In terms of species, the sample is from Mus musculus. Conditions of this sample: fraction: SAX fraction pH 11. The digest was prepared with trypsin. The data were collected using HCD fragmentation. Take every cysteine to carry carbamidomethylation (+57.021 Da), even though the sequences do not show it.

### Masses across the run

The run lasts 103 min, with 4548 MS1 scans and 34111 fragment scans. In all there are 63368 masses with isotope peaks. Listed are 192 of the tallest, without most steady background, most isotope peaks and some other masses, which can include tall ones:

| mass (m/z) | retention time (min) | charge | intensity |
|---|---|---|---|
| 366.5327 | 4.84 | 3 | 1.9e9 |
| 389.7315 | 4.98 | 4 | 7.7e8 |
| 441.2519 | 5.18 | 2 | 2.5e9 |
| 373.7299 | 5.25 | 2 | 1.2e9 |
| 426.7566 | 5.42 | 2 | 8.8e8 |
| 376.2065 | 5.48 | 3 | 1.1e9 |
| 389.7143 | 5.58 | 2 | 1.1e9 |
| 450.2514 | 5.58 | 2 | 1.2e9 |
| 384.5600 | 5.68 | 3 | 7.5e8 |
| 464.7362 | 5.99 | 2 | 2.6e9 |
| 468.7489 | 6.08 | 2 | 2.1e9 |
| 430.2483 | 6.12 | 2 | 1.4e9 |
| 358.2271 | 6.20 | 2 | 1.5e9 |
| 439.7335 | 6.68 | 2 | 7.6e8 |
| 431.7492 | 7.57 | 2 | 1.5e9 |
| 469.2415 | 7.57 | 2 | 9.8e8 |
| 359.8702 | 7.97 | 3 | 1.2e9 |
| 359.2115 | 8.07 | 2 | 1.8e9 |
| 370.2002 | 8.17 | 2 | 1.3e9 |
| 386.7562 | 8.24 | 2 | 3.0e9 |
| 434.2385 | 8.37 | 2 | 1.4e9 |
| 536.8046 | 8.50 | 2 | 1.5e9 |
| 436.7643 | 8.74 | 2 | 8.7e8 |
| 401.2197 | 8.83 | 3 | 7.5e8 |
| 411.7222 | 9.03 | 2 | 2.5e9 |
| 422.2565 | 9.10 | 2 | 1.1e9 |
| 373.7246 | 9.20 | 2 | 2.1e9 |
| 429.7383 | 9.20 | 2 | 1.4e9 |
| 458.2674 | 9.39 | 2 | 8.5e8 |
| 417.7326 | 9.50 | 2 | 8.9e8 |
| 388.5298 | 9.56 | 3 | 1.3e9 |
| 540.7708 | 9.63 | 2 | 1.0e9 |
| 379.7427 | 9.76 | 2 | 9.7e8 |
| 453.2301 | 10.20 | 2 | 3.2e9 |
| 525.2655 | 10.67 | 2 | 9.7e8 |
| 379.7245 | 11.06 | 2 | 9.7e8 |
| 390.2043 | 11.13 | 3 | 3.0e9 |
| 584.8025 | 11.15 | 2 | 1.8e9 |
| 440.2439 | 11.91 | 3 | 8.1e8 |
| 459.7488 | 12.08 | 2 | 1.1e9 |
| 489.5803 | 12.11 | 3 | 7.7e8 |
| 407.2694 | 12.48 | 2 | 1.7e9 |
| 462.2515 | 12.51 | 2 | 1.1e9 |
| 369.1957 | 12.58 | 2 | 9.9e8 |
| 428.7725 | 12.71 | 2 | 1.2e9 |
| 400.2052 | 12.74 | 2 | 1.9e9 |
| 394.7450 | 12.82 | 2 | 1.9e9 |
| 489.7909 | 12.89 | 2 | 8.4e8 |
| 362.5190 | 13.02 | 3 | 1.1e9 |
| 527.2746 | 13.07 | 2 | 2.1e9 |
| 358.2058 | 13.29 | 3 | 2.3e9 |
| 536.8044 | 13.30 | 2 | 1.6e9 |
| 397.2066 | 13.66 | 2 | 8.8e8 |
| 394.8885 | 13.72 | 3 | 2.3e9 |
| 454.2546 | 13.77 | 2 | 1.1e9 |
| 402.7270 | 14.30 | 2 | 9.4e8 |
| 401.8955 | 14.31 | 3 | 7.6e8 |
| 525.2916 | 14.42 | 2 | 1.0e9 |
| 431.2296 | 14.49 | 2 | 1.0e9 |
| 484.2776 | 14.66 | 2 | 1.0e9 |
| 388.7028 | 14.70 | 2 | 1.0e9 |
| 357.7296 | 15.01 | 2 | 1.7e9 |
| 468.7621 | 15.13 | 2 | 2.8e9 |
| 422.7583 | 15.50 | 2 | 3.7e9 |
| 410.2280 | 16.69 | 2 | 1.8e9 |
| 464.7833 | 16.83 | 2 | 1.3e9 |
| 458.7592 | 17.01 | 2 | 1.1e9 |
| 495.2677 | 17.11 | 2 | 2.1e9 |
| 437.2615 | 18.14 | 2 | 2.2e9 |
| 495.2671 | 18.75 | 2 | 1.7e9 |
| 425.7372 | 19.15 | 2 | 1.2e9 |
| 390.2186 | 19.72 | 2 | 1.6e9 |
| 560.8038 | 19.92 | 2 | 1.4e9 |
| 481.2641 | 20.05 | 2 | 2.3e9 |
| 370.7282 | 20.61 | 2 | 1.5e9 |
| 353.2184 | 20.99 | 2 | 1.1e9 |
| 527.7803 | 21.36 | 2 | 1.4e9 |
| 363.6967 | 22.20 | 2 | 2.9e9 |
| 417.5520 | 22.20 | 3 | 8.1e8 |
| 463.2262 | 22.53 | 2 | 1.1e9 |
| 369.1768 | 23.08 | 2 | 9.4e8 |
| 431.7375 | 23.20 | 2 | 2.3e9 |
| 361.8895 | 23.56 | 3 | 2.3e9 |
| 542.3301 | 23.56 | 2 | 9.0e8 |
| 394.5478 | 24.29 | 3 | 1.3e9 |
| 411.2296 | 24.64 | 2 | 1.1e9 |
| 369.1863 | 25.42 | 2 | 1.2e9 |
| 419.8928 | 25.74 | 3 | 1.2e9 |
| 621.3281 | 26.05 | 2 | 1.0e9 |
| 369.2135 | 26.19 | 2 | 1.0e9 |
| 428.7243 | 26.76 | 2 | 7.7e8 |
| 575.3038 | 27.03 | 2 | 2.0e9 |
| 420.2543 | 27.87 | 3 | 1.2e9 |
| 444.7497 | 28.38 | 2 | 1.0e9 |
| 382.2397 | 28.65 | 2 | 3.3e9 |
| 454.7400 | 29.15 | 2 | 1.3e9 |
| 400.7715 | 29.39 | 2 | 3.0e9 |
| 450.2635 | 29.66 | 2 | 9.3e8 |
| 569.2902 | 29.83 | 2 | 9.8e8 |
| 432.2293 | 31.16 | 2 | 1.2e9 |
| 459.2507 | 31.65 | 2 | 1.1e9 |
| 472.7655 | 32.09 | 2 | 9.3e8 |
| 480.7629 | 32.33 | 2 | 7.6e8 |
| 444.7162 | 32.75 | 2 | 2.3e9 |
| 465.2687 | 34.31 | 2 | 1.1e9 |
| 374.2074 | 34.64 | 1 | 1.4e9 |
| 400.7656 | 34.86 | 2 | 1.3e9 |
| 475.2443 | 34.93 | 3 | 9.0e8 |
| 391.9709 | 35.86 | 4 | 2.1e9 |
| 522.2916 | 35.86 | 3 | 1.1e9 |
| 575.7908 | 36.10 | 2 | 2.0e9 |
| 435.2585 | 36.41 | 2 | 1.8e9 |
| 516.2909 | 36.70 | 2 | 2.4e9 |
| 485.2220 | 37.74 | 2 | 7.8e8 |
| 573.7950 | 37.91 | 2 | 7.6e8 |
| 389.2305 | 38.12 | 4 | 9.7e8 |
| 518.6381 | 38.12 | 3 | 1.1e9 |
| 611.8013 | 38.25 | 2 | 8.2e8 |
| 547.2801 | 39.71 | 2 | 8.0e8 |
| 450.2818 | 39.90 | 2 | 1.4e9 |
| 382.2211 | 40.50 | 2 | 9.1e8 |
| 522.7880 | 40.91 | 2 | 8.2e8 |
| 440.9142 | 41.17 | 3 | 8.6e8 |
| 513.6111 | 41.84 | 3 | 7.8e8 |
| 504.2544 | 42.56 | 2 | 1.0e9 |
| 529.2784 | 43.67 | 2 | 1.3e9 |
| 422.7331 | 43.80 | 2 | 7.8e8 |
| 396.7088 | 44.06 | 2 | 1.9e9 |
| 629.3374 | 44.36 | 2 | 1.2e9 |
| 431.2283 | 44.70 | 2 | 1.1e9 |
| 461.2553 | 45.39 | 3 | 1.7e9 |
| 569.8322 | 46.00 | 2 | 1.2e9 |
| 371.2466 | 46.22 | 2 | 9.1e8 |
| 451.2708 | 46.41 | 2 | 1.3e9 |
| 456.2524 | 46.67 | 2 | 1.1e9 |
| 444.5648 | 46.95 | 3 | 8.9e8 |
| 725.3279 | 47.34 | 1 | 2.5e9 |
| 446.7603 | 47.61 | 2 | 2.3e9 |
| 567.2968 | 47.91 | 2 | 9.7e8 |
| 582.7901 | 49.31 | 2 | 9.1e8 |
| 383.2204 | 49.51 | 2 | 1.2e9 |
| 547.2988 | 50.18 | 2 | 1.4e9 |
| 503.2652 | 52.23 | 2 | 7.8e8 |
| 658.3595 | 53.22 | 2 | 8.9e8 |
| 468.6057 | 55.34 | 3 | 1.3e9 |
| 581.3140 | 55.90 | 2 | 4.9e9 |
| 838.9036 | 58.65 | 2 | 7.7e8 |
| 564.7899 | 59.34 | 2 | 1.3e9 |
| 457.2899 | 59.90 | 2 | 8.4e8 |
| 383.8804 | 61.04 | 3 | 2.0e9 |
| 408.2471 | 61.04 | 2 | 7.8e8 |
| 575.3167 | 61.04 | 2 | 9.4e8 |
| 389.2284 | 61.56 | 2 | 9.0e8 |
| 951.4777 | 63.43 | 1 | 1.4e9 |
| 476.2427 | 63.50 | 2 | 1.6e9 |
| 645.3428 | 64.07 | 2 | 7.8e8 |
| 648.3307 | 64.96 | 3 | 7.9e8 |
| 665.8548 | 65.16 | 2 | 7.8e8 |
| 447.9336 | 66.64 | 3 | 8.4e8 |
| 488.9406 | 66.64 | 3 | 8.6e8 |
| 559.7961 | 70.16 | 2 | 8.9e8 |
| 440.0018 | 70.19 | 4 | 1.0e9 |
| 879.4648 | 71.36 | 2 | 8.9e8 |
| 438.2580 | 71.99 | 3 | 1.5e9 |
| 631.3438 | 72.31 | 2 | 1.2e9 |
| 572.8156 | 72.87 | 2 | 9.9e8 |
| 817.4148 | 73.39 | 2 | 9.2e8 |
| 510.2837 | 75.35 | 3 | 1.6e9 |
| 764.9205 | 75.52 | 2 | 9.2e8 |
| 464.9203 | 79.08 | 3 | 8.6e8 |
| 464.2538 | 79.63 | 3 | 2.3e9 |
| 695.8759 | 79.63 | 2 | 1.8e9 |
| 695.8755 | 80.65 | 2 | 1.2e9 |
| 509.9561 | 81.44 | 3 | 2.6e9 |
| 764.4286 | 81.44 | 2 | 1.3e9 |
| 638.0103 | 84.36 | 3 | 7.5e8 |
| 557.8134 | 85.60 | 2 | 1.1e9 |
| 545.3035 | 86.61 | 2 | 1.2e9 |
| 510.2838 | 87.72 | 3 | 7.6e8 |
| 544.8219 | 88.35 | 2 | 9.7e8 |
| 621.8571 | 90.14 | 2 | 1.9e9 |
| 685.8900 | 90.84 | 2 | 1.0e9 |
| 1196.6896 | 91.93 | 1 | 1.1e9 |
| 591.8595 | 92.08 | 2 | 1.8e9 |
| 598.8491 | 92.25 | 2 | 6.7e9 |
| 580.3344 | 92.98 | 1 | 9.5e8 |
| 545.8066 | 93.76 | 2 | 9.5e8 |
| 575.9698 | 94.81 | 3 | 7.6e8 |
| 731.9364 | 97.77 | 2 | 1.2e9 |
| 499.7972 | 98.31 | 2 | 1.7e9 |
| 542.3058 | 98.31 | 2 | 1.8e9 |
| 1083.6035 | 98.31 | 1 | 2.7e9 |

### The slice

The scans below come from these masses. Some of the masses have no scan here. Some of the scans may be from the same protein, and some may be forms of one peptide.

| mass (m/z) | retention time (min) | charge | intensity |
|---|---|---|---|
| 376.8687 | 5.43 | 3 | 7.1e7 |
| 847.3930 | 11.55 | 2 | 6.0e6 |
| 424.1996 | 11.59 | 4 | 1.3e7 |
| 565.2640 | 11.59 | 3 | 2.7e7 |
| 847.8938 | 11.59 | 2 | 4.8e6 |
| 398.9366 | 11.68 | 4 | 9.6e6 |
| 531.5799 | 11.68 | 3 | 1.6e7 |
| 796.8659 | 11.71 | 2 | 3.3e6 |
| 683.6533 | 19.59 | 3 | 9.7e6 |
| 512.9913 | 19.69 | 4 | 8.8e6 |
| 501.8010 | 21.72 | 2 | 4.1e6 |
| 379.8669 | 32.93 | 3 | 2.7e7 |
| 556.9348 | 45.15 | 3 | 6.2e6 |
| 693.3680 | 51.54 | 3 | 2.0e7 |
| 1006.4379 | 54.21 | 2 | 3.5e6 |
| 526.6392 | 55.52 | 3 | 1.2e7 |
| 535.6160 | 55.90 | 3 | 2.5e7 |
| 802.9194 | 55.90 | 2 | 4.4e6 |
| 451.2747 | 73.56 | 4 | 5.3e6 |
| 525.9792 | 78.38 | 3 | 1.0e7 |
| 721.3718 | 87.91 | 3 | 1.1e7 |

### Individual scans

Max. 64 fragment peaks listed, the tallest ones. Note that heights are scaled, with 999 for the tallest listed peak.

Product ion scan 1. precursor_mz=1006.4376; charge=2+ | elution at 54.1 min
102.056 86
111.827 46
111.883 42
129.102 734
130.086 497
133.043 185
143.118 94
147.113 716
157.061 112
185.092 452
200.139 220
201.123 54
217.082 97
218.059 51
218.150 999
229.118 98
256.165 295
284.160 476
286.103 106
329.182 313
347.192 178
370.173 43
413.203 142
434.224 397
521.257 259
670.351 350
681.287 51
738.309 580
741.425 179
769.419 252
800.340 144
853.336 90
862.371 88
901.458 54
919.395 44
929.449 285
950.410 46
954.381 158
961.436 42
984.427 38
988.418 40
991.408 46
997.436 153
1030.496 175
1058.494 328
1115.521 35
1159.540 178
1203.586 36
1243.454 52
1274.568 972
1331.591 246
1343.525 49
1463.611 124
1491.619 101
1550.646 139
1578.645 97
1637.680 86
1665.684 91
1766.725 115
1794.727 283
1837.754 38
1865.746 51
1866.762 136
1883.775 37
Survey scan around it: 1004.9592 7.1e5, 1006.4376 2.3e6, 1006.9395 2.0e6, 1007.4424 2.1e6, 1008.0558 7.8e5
Best hit: (ac)-AAVETRVCETDGCSSEAK [0.99]
Peaks accounted for: {"E immonium": 102.056, "y1-18": 129.102, "y1-17": 130.086, "C(cam) immonium": 133.043, "y1": 147.113, "b2": 185.092, "y2-18": 200.139, "y2-17": 201.123, "int TD": 217.082, "int GC": 218.059, "y2": 218.150, "int VE": 229.118, "a3": 256.165, "b3": 284.160, "y3-18": 329.182, "y3": 347.192, "b4": 413.203, "y4": 434.224, "y5": 521.257, "b6": 670.351, "y6": 681.287, "y7": 738.309, "a7": 741.425, "b7": 769.419, "y14^2": 800.340, "y8": 853.336, "a8": 901.458, "b8": 929.449, "y9": 954.381, "parent-18^2": 997.436, "a9": 1030.496, "b9": 1058.494, "b10": 1159.540, "y11": 1243.454, "b11": 1274.568, "b12": 1331.591, "b13": 1491.619, "a14": 1550.646, "b14": 1578.645, "a15": 1637.680, "b15": 1665.684, "a16": 1766.725, "b16": 1794.727}

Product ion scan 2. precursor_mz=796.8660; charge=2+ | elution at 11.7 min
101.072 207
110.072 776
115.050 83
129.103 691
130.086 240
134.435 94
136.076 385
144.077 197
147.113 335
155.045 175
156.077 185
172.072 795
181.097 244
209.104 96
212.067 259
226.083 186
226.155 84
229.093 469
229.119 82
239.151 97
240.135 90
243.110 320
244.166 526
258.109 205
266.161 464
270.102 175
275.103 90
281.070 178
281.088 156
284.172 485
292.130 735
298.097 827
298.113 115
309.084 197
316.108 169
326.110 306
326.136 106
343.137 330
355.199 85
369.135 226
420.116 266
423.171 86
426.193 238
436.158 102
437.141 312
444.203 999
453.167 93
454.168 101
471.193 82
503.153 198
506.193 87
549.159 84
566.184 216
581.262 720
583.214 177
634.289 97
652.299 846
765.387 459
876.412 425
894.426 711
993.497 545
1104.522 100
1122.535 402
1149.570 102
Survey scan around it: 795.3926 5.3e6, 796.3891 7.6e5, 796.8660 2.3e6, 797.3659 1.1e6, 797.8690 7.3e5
Best hit: NGGNQEVEIAHCHK [0.99]
Peaks accounted for: {"Q immonium": 101.072, "H immonium": 110.072, "int GG": 115.050, "y1-18": 129.103, "y1-17": 130.086, "a2": 144.077, "y1": 147.113, "b2-17": 155.045, "b2": 172.072, "int AH": 209.104, "b3-17": 212.067, "b3": 229.093, "int EV": 229.119, "int NQ": 243.110, "int QE": 258.109, "y2-18": 266.161, "int HC-28": 270.102, "y2": 284.172, "int HC": 298.097, "b4-17": 326.110, "b4": 343.137, "int AHC": 369.135, "y3-18": 426.193, "y3": 444.203, "b5-17": 454.168, "b5": 471.193, "int AHCH": 506.193, "y4": 581.262, "b6-17": 583.214, "y5": 652.299, "y6": 765.387, "y7-18": 876.412, "y7": 894.426, "y8": 993.497, "y9-18": 1104.522, "y9": 1122.535}

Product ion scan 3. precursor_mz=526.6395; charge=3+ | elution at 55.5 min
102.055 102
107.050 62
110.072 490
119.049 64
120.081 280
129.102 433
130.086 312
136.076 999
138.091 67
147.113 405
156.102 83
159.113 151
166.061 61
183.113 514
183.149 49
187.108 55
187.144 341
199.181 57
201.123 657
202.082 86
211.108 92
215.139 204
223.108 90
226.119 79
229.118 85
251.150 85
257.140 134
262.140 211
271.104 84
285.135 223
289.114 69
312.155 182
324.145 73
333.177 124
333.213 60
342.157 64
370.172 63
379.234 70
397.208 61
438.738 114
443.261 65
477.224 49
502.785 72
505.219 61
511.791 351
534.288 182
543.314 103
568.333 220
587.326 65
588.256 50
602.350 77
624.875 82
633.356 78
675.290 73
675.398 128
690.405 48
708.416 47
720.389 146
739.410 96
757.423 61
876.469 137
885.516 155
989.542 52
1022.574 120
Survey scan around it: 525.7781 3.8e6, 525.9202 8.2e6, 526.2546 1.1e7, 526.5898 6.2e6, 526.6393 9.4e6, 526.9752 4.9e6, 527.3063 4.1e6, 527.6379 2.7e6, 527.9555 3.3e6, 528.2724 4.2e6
Best hit: EVTLIHSRVPLADK [0.99]
Peaks accounted for: {"a1": 102.055, "H immonium": 110.072, "y1-18": 129.102, "y1-17": 130.086, "y1": 147.113, "a2": 201.123, "b2-18": 211.108, "b2": 229.118, "y2": 262.140, "b3-18": 312.155, "y3": 333.177, "int PLAD": 397.208, "y8^2": 443.261, "y9-18^2": 502.785, "y9^2": 511.791, "y5": 543.314, "y10^2": 568.333, "y11^2": 624.875, "y12^2": 675.398, "y8": 885.516, "y9": 1022.574}
Looks chimeric with: HFGYTSYSVSNSVK (3+, m/z 525.92): b2 285.135, y3 333.213, b3 342.157, b4 505.219, y5 534.288, y6 633.356, y7 720.389

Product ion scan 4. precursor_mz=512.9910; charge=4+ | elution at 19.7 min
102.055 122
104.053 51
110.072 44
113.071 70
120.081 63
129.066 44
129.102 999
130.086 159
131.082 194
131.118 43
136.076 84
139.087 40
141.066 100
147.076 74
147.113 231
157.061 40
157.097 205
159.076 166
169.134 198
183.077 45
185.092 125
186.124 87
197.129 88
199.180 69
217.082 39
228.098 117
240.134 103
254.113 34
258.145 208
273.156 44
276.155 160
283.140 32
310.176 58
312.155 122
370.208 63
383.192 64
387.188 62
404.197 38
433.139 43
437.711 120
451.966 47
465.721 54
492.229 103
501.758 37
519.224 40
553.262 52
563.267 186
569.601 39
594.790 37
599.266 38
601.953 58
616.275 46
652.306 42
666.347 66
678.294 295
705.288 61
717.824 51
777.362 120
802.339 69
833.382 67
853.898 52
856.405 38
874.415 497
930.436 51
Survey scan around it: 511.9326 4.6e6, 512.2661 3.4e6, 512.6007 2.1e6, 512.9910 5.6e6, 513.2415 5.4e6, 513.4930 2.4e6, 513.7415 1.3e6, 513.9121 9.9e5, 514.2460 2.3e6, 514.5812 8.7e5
Best hit: ASSPSGKMDGEKPVDASEEK [0.99]
Peaks accounted for: {"E immonium": 102.055, "M immonium": 104.053, "y1-18": 129.102, "y1-17": 130.086, "a2": 131.082, "b2-18": 141.066, "y1": 147.113, "int SP-28": 157.097, "b2": 159.076, "int PV-28": 169.134, "int SP": 185.092, "int GK": 186.124, "int PV": 197.129, "int SE": 217.082, "b3-18": 228.098, "y2-18": 258.145, "int SGK": 273.156, "y2": 276.155, "int PVD": 312.155, "int PSGK": 370.208, "int PVDA": 383.192, "y3-18": 387.188, "int SGKM": 404.197, "int MDGE": 433.139, "y8^2": 437.711, "y4": 492.229, "y9^2": 501.758, "y5": 563.267, "y16^3": 569.601, "y11^2": 594.790, "int PVDASE": 599.266, "y17^3": 601.953, "int PSGKMD": 616.275, "y12^2": 652.306, "y6": 678.294, "y13^2": 717.824, "y7": 777.362, "y16^2": 853.898, "y8-18": 856.405, "y8": 874.415}

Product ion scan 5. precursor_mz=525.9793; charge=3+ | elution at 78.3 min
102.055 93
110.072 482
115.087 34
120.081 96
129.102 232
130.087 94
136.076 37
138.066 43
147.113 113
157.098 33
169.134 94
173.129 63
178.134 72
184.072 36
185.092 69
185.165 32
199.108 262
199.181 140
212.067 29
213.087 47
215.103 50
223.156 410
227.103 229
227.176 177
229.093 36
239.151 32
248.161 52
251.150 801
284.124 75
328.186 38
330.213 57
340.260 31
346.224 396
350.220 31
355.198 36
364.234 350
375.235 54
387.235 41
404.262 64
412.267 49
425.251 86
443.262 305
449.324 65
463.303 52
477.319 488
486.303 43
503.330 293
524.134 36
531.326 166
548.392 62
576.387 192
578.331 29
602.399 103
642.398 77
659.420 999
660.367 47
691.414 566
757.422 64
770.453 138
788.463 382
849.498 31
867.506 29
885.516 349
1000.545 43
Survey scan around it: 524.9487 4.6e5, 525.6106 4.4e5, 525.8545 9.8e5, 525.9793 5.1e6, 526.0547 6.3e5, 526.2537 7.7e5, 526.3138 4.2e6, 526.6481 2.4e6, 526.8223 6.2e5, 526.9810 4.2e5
Best hit: HLLLVDPEGVVRTK [0.99]
Peaks accounted for: {"E immonium": 102.055, "H immonium": 110.072, "y1-18": 129.102, "y1-17": 130.087, "y1": 147.113, "int GV": 157.098, "int DP-28": 185.092, "int PE-28": 199.108, "int LL-28": 199.181, "int DP": 213.087, "int VD": 215.103, "a2": 223.156, "int PE": 227.103, "int LL": 227.176, "y2": 248.161, "b2": 251.150, "int PEG": 284.124, "int LVD": 328.186, "y6^2": 330.213, "int LLL": 340.260, "b3-18": 346.224, "b3": 364.234, "y3-17": 387.235, "y3": 404.262, "int GVVR": 412.267, "y8^2": 443.262, "a4": 449.324, "b4": 477.319, "y4-17": 486.303, "y4": 503.330, "a5": 548.392, "b5": 576.387, "y5": 602.399, "y6-17": 642.398, "y6": 659.420, "b6": 691.414, "b7-18": 770.453, "b7": 788.463, "y8-18": 867.506, "y8": 885.516, "y9": 1000.545}

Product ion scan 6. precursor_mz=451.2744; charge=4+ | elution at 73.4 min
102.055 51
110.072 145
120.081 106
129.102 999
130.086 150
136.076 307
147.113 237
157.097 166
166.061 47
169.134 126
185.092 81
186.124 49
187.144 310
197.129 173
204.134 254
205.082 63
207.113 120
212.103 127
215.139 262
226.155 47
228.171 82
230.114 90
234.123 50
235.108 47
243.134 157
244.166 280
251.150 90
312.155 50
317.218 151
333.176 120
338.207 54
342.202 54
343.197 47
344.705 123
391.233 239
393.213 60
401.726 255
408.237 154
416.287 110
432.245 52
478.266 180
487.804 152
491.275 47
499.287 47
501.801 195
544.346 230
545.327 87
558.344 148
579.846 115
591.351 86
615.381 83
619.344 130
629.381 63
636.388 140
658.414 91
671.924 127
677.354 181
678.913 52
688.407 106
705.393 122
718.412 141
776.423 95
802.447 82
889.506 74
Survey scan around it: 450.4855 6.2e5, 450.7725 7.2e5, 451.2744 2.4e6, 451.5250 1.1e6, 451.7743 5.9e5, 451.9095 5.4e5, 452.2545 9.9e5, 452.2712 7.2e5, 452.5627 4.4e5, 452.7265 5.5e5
Best hit: LHGRTLRPALVGVVKDA [0.90]
Peaks accounted for: {"H immonium": 110.072, "y2": 205.082, "b2": 251.150, "y3": 333.176, "y4": 432.245, "b9^2": 501.801, "b10^2": 558.344, "b12^2": 636.388}

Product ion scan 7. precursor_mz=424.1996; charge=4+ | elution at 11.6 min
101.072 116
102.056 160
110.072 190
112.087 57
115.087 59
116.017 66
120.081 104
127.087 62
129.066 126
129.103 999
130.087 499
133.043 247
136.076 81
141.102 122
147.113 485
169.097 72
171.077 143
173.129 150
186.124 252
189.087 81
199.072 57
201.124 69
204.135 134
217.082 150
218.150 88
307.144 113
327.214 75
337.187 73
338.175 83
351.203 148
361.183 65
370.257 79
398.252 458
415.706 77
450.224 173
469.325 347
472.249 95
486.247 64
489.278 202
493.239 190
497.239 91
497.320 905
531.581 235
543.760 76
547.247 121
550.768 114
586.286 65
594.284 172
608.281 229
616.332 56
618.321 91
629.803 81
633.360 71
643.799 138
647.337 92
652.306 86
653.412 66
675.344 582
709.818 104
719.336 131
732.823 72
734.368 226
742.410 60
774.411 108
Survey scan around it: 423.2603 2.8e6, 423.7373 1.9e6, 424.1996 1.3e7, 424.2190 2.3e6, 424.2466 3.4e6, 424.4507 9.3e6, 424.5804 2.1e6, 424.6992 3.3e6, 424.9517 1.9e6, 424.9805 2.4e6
Best hit: TDEQRCRLQEACK [0.99]
Peaks accounted for: {"Q immonium": 101.072, "E immonium": 102.056, "R-17 immonium": 112.087, "y1-18": 129.103, "y1-17": 130.087, "C(cam) immonium": 133.043, "y1": 147.113, "a2": 189.087, "b2-18": 199.072, "b2": 217.082, "y2": 307.144, "y10^3": 450.224, "y11^3": 493.239, "y12^3": 531.581, "b9^2": 594.284}

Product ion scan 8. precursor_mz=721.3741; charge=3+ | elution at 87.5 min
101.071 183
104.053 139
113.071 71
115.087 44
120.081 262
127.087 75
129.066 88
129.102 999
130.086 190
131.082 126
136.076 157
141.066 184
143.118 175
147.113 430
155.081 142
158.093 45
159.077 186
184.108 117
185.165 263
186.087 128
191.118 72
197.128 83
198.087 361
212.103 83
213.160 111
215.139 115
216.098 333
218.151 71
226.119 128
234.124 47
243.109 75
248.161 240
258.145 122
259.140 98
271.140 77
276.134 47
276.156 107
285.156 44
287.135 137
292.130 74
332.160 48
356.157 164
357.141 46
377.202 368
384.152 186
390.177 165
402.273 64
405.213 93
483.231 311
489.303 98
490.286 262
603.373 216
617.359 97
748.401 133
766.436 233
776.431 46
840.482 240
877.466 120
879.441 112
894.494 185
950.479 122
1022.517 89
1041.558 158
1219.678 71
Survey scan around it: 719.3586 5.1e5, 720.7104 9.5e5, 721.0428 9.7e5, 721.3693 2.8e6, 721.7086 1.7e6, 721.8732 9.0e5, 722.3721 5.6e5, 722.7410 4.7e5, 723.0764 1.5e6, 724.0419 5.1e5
Best hit: IVKN(deam)PDGSLSQAAMMQSALAK as its M+1 isotope [0.55]; IVKNPDGSLSQ(deam)AAMMQSALAK as its M+1 isotope [0.25]; IVKNPDGSLSQAAMMQSALAK as its M+2 isotope [0.10]
Peaks accounted for (first sequence): {"Q immonium": 101.071, "M immonium": 104.053, "y1-18": 129.102, "y1-17": 130.086, "y1": 147.113, "a2": 185.165, "b2": 213.160, "y2": 218.151, "y4": 402.273, "y5": 489.303, "y6": 617.359, "y7": 748.401, "y8": 879.441, "y9": 950.479}

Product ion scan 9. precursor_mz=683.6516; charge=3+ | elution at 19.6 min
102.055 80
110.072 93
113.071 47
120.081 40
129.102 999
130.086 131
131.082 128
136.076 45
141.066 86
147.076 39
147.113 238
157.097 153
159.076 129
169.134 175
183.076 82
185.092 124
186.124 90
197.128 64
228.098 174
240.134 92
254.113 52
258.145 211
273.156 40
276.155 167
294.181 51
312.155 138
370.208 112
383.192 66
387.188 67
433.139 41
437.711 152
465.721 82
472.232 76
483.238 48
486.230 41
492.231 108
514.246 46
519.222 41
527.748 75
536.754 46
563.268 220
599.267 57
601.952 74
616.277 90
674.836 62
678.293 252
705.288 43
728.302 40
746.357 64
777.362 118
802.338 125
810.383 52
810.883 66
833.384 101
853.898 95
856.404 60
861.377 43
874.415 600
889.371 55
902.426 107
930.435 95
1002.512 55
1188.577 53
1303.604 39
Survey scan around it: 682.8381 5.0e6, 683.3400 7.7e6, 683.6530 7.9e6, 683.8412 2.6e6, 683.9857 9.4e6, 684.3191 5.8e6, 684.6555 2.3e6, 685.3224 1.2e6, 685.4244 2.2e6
The same neutral mass as scan 4, at another charge and at about the same time. The peaks in common include scan 4's y4, y5, y6, y7, y8, y8^2, y16^2 and y17^3.
Best hit: ASSPSGKMDGEKPVDASEEK [0.99]
Peaks accounted for: {"E immonium": 102.055, "y1-18": 129.102, "y1-17": 130.086, "a2": 131.082, "b2-18": 141.066, "y1": 147.113, "int SP-28": 157.097, "b2": 159.076, "int PV-28": 169.134, "int SP": 185.092, "int GK": 186.124, "int PV": 197.128, "b3-18": 228.098, "y2-18": 258.145, "int SGK": 273.156, "y2": 276.155, "int PVD": 312.155, "int PSGK": 370.208, "int PVDA": 383.192, "y3-18": 387.188, "int MDGE": 433.139, "y8^2": 437.711, "y4": 492.231, "y5": 563.268, "int PVDASE": 599.267, "y17^3": 601.952, "int PSGKMD": 616.277, "y6": 678.293, "b8": 746.357, "y7": 777.362, "y15^2": 810.383, "y15^2 iso1": 810.883, "a9": 833.384, "y16^2": 853.898, "y8-18": 856.404, "b9": 861.377, "y8": 874.415, "y17^2": 902.426, "y9": 1002.512, "y11": 1188.577, "y12": 1303.604}

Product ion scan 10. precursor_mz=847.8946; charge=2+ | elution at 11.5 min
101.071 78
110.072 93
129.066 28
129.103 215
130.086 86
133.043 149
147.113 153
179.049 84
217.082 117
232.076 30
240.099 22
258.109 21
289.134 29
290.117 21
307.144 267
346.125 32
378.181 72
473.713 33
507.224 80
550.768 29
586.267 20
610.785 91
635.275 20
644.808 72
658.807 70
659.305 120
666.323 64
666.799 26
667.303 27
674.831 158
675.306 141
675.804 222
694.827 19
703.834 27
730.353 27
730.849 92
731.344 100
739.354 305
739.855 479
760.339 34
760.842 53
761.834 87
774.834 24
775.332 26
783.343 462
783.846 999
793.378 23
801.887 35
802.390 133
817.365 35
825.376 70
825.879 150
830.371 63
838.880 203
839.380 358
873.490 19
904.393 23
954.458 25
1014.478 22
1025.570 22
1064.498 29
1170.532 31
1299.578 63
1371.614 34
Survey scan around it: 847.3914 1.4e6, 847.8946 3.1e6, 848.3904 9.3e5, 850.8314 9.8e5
Best hit: TDEQRCRLQEACK as its M+1 isotope [0.99]
Peaks accounted for: {"Q immonium": 101.071, "y1-18": 129.103, "y1-17": 130.086, "C(cam) immonium": 133.043, "y1": 147.113, "b2": 217.082, "y2-18": 289.134, "y2-17": 290.117, "y2": 307.144, "b3": 346.125, "y3": 378.181, "b7^2": 473.713, "y4": 507.224, "b10^2": 658.807, "b10^2 iso1": 659.305, "y10-17^2": 666.323, "y10^2": 674.831, "y6-18": 730.353, "y6-17": 731.344, "y11^2": 739.354, "y11^2 iso1": 739.855, "parent-17^2": 838.880, "parent-17^2 iso1": 839.380, "y8": 1064.498, "b9-17": 1170.532, "b10-17": 1299.578}

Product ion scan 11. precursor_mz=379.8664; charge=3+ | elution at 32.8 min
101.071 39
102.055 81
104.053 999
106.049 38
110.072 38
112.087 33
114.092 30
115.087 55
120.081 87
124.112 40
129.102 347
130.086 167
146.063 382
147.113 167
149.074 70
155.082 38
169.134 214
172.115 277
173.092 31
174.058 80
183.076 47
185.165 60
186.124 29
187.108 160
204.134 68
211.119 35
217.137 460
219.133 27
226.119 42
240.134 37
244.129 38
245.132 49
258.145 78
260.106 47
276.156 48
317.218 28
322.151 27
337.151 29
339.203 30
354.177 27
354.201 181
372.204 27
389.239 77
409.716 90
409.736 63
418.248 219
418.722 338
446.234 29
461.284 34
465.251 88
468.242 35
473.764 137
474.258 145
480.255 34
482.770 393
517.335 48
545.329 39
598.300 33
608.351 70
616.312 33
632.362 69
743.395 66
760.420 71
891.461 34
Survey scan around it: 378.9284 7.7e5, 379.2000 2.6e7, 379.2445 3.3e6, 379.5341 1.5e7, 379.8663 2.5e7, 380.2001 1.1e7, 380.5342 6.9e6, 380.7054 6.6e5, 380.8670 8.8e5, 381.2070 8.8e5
Best hit: (ac)-MEARFTRGK [0.99]
Peaks accounted for: {"E immonium": 102.055, "M immonium": 104.053, "R-17 immonium": 112.087, "F immonium": 120.081, "y1-18": 129.102, "y1-17": 130.086, "a1": 146.063, "y1": 147.113, "b1": 174.058, "y2-18": 186.124, "y2-17": 187.108, "y2": 204.134, "y7-17^2": 409.736, "y7^2": 418.248, "y4": 461.284, "y8-18^2": 473.764, "y8-17^2": 474.258, "y8^2": 482.770, "y5": 608.351}

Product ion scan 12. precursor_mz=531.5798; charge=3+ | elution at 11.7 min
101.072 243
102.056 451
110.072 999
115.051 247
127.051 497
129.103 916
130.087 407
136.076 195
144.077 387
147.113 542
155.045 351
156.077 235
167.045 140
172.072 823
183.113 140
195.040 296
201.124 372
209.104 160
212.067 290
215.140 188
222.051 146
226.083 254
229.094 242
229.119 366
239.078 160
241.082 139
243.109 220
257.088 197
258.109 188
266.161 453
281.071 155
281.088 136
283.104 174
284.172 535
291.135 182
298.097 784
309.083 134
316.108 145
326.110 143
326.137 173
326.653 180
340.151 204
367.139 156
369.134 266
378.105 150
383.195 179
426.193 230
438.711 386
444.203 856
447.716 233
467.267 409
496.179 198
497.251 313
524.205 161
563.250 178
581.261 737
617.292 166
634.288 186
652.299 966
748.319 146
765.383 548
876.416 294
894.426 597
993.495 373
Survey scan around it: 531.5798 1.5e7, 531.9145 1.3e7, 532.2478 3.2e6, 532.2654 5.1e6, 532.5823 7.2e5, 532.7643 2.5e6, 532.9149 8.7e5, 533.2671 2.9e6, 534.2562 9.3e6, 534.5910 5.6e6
Same neutral mass as scan 2, in a different charge state and at about the same time. The peaks in common include that scan's y1, y2, y3, y4, y5, y6, y7 and y8.
Best hit: NGGNQEVEIAHCHK [0.99]
Peaks accounted for: {"Q immonium": 101.072, "E immonium": 102.056, "H immonium": 110.072, "int GG": 115.051, "y1-18": 129.103, "y1-17": 130.087, "a2": 144.077, "y1": 147.113, "b2-17": 155.045, "b2": 172.072, "int EV-28": 201.124, "int AH": 209.104, "b3-17": 212.067, "b3": 229.094, "int EV": 229.119, "int NQ": 243.109, "int QE": 258.109, "y2-18": 266.161, "y2": 284.172, "y4^2": 291.135, "int HC": 298.097, "b4-17": 326.110, "y5^2": 326.653, "int AHC": 369.134, "y6^2": 383.195, "y3-18": 426.193, "y7-18^2": 438.711, "y3": 444.203, "y7^2": 447.716, "y8^2": 497.251, "y4-18": 563.250, "y4": 581.261, "y10-17^2": 617.292, "y5": 652.299, "y6": 765.383, "y7-18": 876.416, "y7": 894.426, "y8": 993.495}

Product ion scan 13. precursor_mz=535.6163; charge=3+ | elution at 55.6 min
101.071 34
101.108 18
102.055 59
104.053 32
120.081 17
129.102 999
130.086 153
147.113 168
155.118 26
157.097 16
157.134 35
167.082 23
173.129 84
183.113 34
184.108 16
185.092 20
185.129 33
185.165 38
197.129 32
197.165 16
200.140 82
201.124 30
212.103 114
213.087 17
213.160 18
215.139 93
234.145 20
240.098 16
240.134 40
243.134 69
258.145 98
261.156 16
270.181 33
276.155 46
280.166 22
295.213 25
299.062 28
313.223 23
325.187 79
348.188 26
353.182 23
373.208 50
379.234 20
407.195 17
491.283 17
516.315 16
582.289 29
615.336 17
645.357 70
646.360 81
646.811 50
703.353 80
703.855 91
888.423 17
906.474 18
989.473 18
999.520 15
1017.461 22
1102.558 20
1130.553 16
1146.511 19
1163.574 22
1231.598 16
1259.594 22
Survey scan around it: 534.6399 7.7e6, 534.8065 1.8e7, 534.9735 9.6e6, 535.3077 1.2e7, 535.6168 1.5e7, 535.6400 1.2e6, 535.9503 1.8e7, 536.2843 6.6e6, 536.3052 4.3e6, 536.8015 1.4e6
Best hit: AKLEEQLRETMEK [0.99]
Peaks accounted for: {"Q immonium": 101.071, "K immonium": 101.108, "E immonium": 102.055, "M immonium": 104.053, "y1-18": 129.102, "y1-17": 130.086, "y1": 147.113, "b2-17": 183.113, "b2": 200.140, "y2-18": 258.145, "y2": 276.155, "b3-18": 295.213, "b3": 313.223, "y3": 407.195, "y9^2": 582.289, "y10^2": 646.811, "y11^2": 703.353, "y11^2 iso1": 703.855, "y7": 906.474, "y9": 1163.574}

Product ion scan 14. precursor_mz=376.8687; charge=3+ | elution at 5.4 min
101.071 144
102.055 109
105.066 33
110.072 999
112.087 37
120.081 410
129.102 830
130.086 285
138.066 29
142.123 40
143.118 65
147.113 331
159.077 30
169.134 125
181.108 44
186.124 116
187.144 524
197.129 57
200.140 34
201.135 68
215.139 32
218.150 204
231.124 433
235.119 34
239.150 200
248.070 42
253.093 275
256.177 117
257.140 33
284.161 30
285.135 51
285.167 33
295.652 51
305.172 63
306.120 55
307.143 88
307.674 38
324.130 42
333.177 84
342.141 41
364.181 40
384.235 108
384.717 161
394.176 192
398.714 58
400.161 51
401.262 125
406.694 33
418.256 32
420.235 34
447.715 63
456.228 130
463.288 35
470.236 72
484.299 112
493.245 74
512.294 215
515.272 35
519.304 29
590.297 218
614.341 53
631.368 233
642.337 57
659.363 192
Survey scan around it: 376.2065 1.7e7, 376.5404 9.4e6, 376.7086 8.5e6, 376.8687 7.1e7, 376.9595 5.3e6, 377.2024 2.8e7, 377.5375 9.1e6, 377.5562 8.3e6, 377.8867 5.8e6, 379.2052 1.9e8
Best hit: VRQQFHDAK [0.99]
Peaks accounted for: {"Q immonium": 101.071, "H immonium": 110.072, "R-17 immonium": 112.087, "b2-17^2": 120.081, "y1-18": 129.102, "y1-17": 130.086, "y1": 147.113, "y2-18": 200.140, "y2": 218.150, "b2-17": 239.150, "int HD": 253.093, "b2": 256.177, "int FH-28": 257.140, "int FH": 285.135, "int RQ": 285.167, "int HDA": 324.130, "y3": 333.177, "y6-18^2": 364.181, "b3": 384.235, "b6^2": 398.714, "int FHD": 400.161, "b7-17^2": 447.715, "b7^2": 456.228, "y4": 470.236, "a4": 484.299, "b4": 512.294, "a5": 631.368, "b5-17": 642.337, "b5": 659.363}

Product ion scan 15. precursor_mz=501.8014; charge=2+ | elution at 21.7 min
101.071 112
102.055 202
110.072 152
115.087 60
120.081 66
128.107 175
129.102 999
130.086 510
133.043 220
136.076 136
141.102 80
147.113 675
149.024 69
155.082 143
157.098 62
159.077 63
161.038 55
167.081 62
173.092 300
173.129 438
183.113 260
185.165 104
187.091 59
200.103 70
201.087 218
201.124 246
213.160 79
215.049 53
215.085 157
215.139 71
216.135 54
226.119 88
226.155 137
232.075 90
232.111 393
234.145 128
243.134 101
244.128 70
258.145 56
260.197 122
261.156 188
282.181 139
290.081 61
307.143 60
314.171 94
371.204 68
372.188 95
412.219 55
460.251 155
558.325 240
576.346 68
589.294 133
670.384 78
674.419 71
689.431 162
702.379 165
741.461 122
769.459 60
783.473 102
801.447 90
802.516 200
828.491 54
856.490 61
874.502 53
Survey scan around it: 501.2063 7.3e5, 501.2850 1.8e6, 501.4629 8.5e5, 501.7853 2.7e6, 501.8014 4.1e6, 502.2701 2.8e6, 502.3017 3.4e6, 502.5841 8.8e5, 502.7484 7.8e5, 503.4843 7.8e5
Best hit: AELLRSVSK [0.99]
Peaks accounted for: {"E immonium": 102.055, "y1-18": 129.102, "y1-17": 130.086, "y1": 147.113, "a2": 173.092, "b2": 201.087, "y2-18": 216.135, "y2": 234.145, "b3": 314.171, "y5": 576.346, "b6": 670.384, "y6": 689.431, "a7": 741.461, "b7": 769.459, "y7": 802.516, "a8": 828.491, "b8": 856.490}

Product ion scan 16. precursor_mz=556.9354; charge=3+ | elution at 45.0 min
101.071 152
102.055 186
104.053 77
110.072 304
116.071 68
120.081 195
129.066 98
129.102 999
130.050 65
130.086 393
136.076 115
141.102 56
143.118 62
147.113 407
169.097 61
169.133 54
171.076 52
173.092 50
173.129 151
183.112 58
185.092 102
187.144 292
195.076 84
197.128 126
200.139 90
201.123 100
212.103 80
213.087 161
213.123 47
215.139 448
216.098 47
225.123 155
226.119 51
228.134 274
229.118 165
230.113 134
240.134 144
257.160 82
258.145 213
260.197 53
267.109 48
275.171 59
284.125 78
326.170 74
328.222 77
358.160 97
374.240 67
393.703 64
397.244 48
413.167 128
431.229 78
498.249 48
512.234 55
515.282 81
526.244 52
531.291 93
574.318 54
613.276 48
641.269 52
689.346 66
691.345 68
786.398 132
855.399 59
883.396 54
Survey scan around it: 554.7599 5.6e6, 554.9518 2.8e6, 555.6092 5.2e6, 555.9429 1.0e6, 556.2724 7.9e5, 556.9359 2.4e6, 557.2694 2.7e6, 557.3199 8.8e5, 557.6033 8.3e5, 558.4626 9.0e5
Best hit: (ac)-SLDMKEHPDAEVQK [0.99]
Peaks accounted for: {"Q immonium": 101.071, "a1": 102.055, "M immonium": 104.053, "H immonium": 110.072, "y1-18": 129.102, "b1": 130.050, "y1-17": 130.086, "y1": 147.113, "a2": 215.139, "b2-18": 225.123, "y2-18": 257.160, "y2-17": 258.145, "y2": 275.171, "int PDA": 284.125, "b3": 358.160, "y3": 374.240, "y7^2": 393.703, "int PDAE": 413.167, "int PDAEV": 512.234, "int MKEH": 526.244, "y5": 574.318, "y6": 689.346, "y7": 786.398, "a7": 855.399, "b7": 883.396}

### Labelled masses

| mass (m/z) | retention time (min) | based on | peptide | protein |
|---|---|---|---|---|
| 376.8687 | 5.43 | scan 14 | VRQQFHDAK | Tars1 |
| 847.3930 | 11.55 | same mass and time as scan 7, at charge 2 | TDEQRCRLQEACK | Prkar2a |
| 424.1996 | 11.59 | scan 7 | TDEQRCRLQEACK | Prkar2a |
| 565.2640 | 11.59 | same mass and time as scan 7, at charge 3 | TDEQRCRLQEACK | Prkar2a |
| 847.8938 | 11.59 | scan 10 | TDEQRCRLQEACK as its M+1 isotope | Prkar2a |
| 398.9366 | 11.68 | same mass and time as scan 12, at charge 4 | NGGNQEVEIAHCHK | Prkar2a |
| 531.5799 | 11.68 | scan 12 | NGGNQEVEIAHCHK | Prkar2a |
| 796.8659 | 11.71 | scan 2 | NGGNQEVEIAHCHK | Prkar2a |
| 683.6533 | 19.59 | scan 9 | ASSPSGKMDGEKPVDASEEK | Tars1 |
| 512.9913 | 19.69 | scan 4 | ASSPSGKMDGEKPVDASEEK | Tars1 |
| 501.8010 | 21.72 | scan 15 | AELLRSVSK | Phldb1 |
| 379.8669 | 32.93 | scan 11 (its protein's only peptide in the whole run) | (ac)-MEARFTRGK | Trappc5 (rests on one peptide) |
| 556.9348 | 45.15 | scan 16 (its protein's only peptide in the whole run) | (ac)-SLDMKEHPDAEVQK | Tpmt (rests on one peptide) |
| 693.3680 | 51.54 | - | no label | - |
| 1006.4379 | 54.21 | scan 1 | (ac)-AAVETRVCETDGCSSEAK | Metap1 |
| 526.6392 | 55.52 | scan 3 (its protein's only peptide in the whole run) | EVTLIHSRVPLADK | Aifm2 (rests on one peptide) |
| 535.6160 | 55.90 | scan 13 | AKLEEQLRETMEK | Grpel1 |
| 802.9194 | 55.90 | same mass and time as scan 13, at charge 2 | AKLEEQLRETMEK | Grpel1 |
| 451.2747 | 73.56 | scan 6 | LHGRTLRPALVGVVKDA | Grpel1 |
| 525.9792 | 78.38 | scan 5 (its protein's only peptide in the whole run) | HLLLVDPEGVVRTK | Shc1 (or a close relative) (rests on one peptide) |
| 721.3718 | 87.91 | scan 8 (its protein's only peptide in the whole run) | IVKN(deam)PDGSLSQAAMMQSALAK as its M+1 isotope (uncertain) | Dhx8 (rests on one peptide) |

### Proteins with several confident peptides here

- Scans 2, 7, 10 and 12: 2 peptides of cAMP-dependent protein kinase type II-alpha regulatory subunit (Prkar2a, P12367). These scans cover residues 120-132 and 316-329 of its 401 residues.
- Scans 4, 9 and 14: 2 peptides of Threonine--tRNA ligase 1, cytoplasmic (Tars1, Q9D0R2). These scans cover residues 6-25 and 636-644 of its 722 residues.
- Scans 6 and 13: 2 peptides of GrpE protein homolog 1, mitochondrial (Grpel1, Q99LP6). These scans cover residues 65-77 and 201-217 of its 217 residues.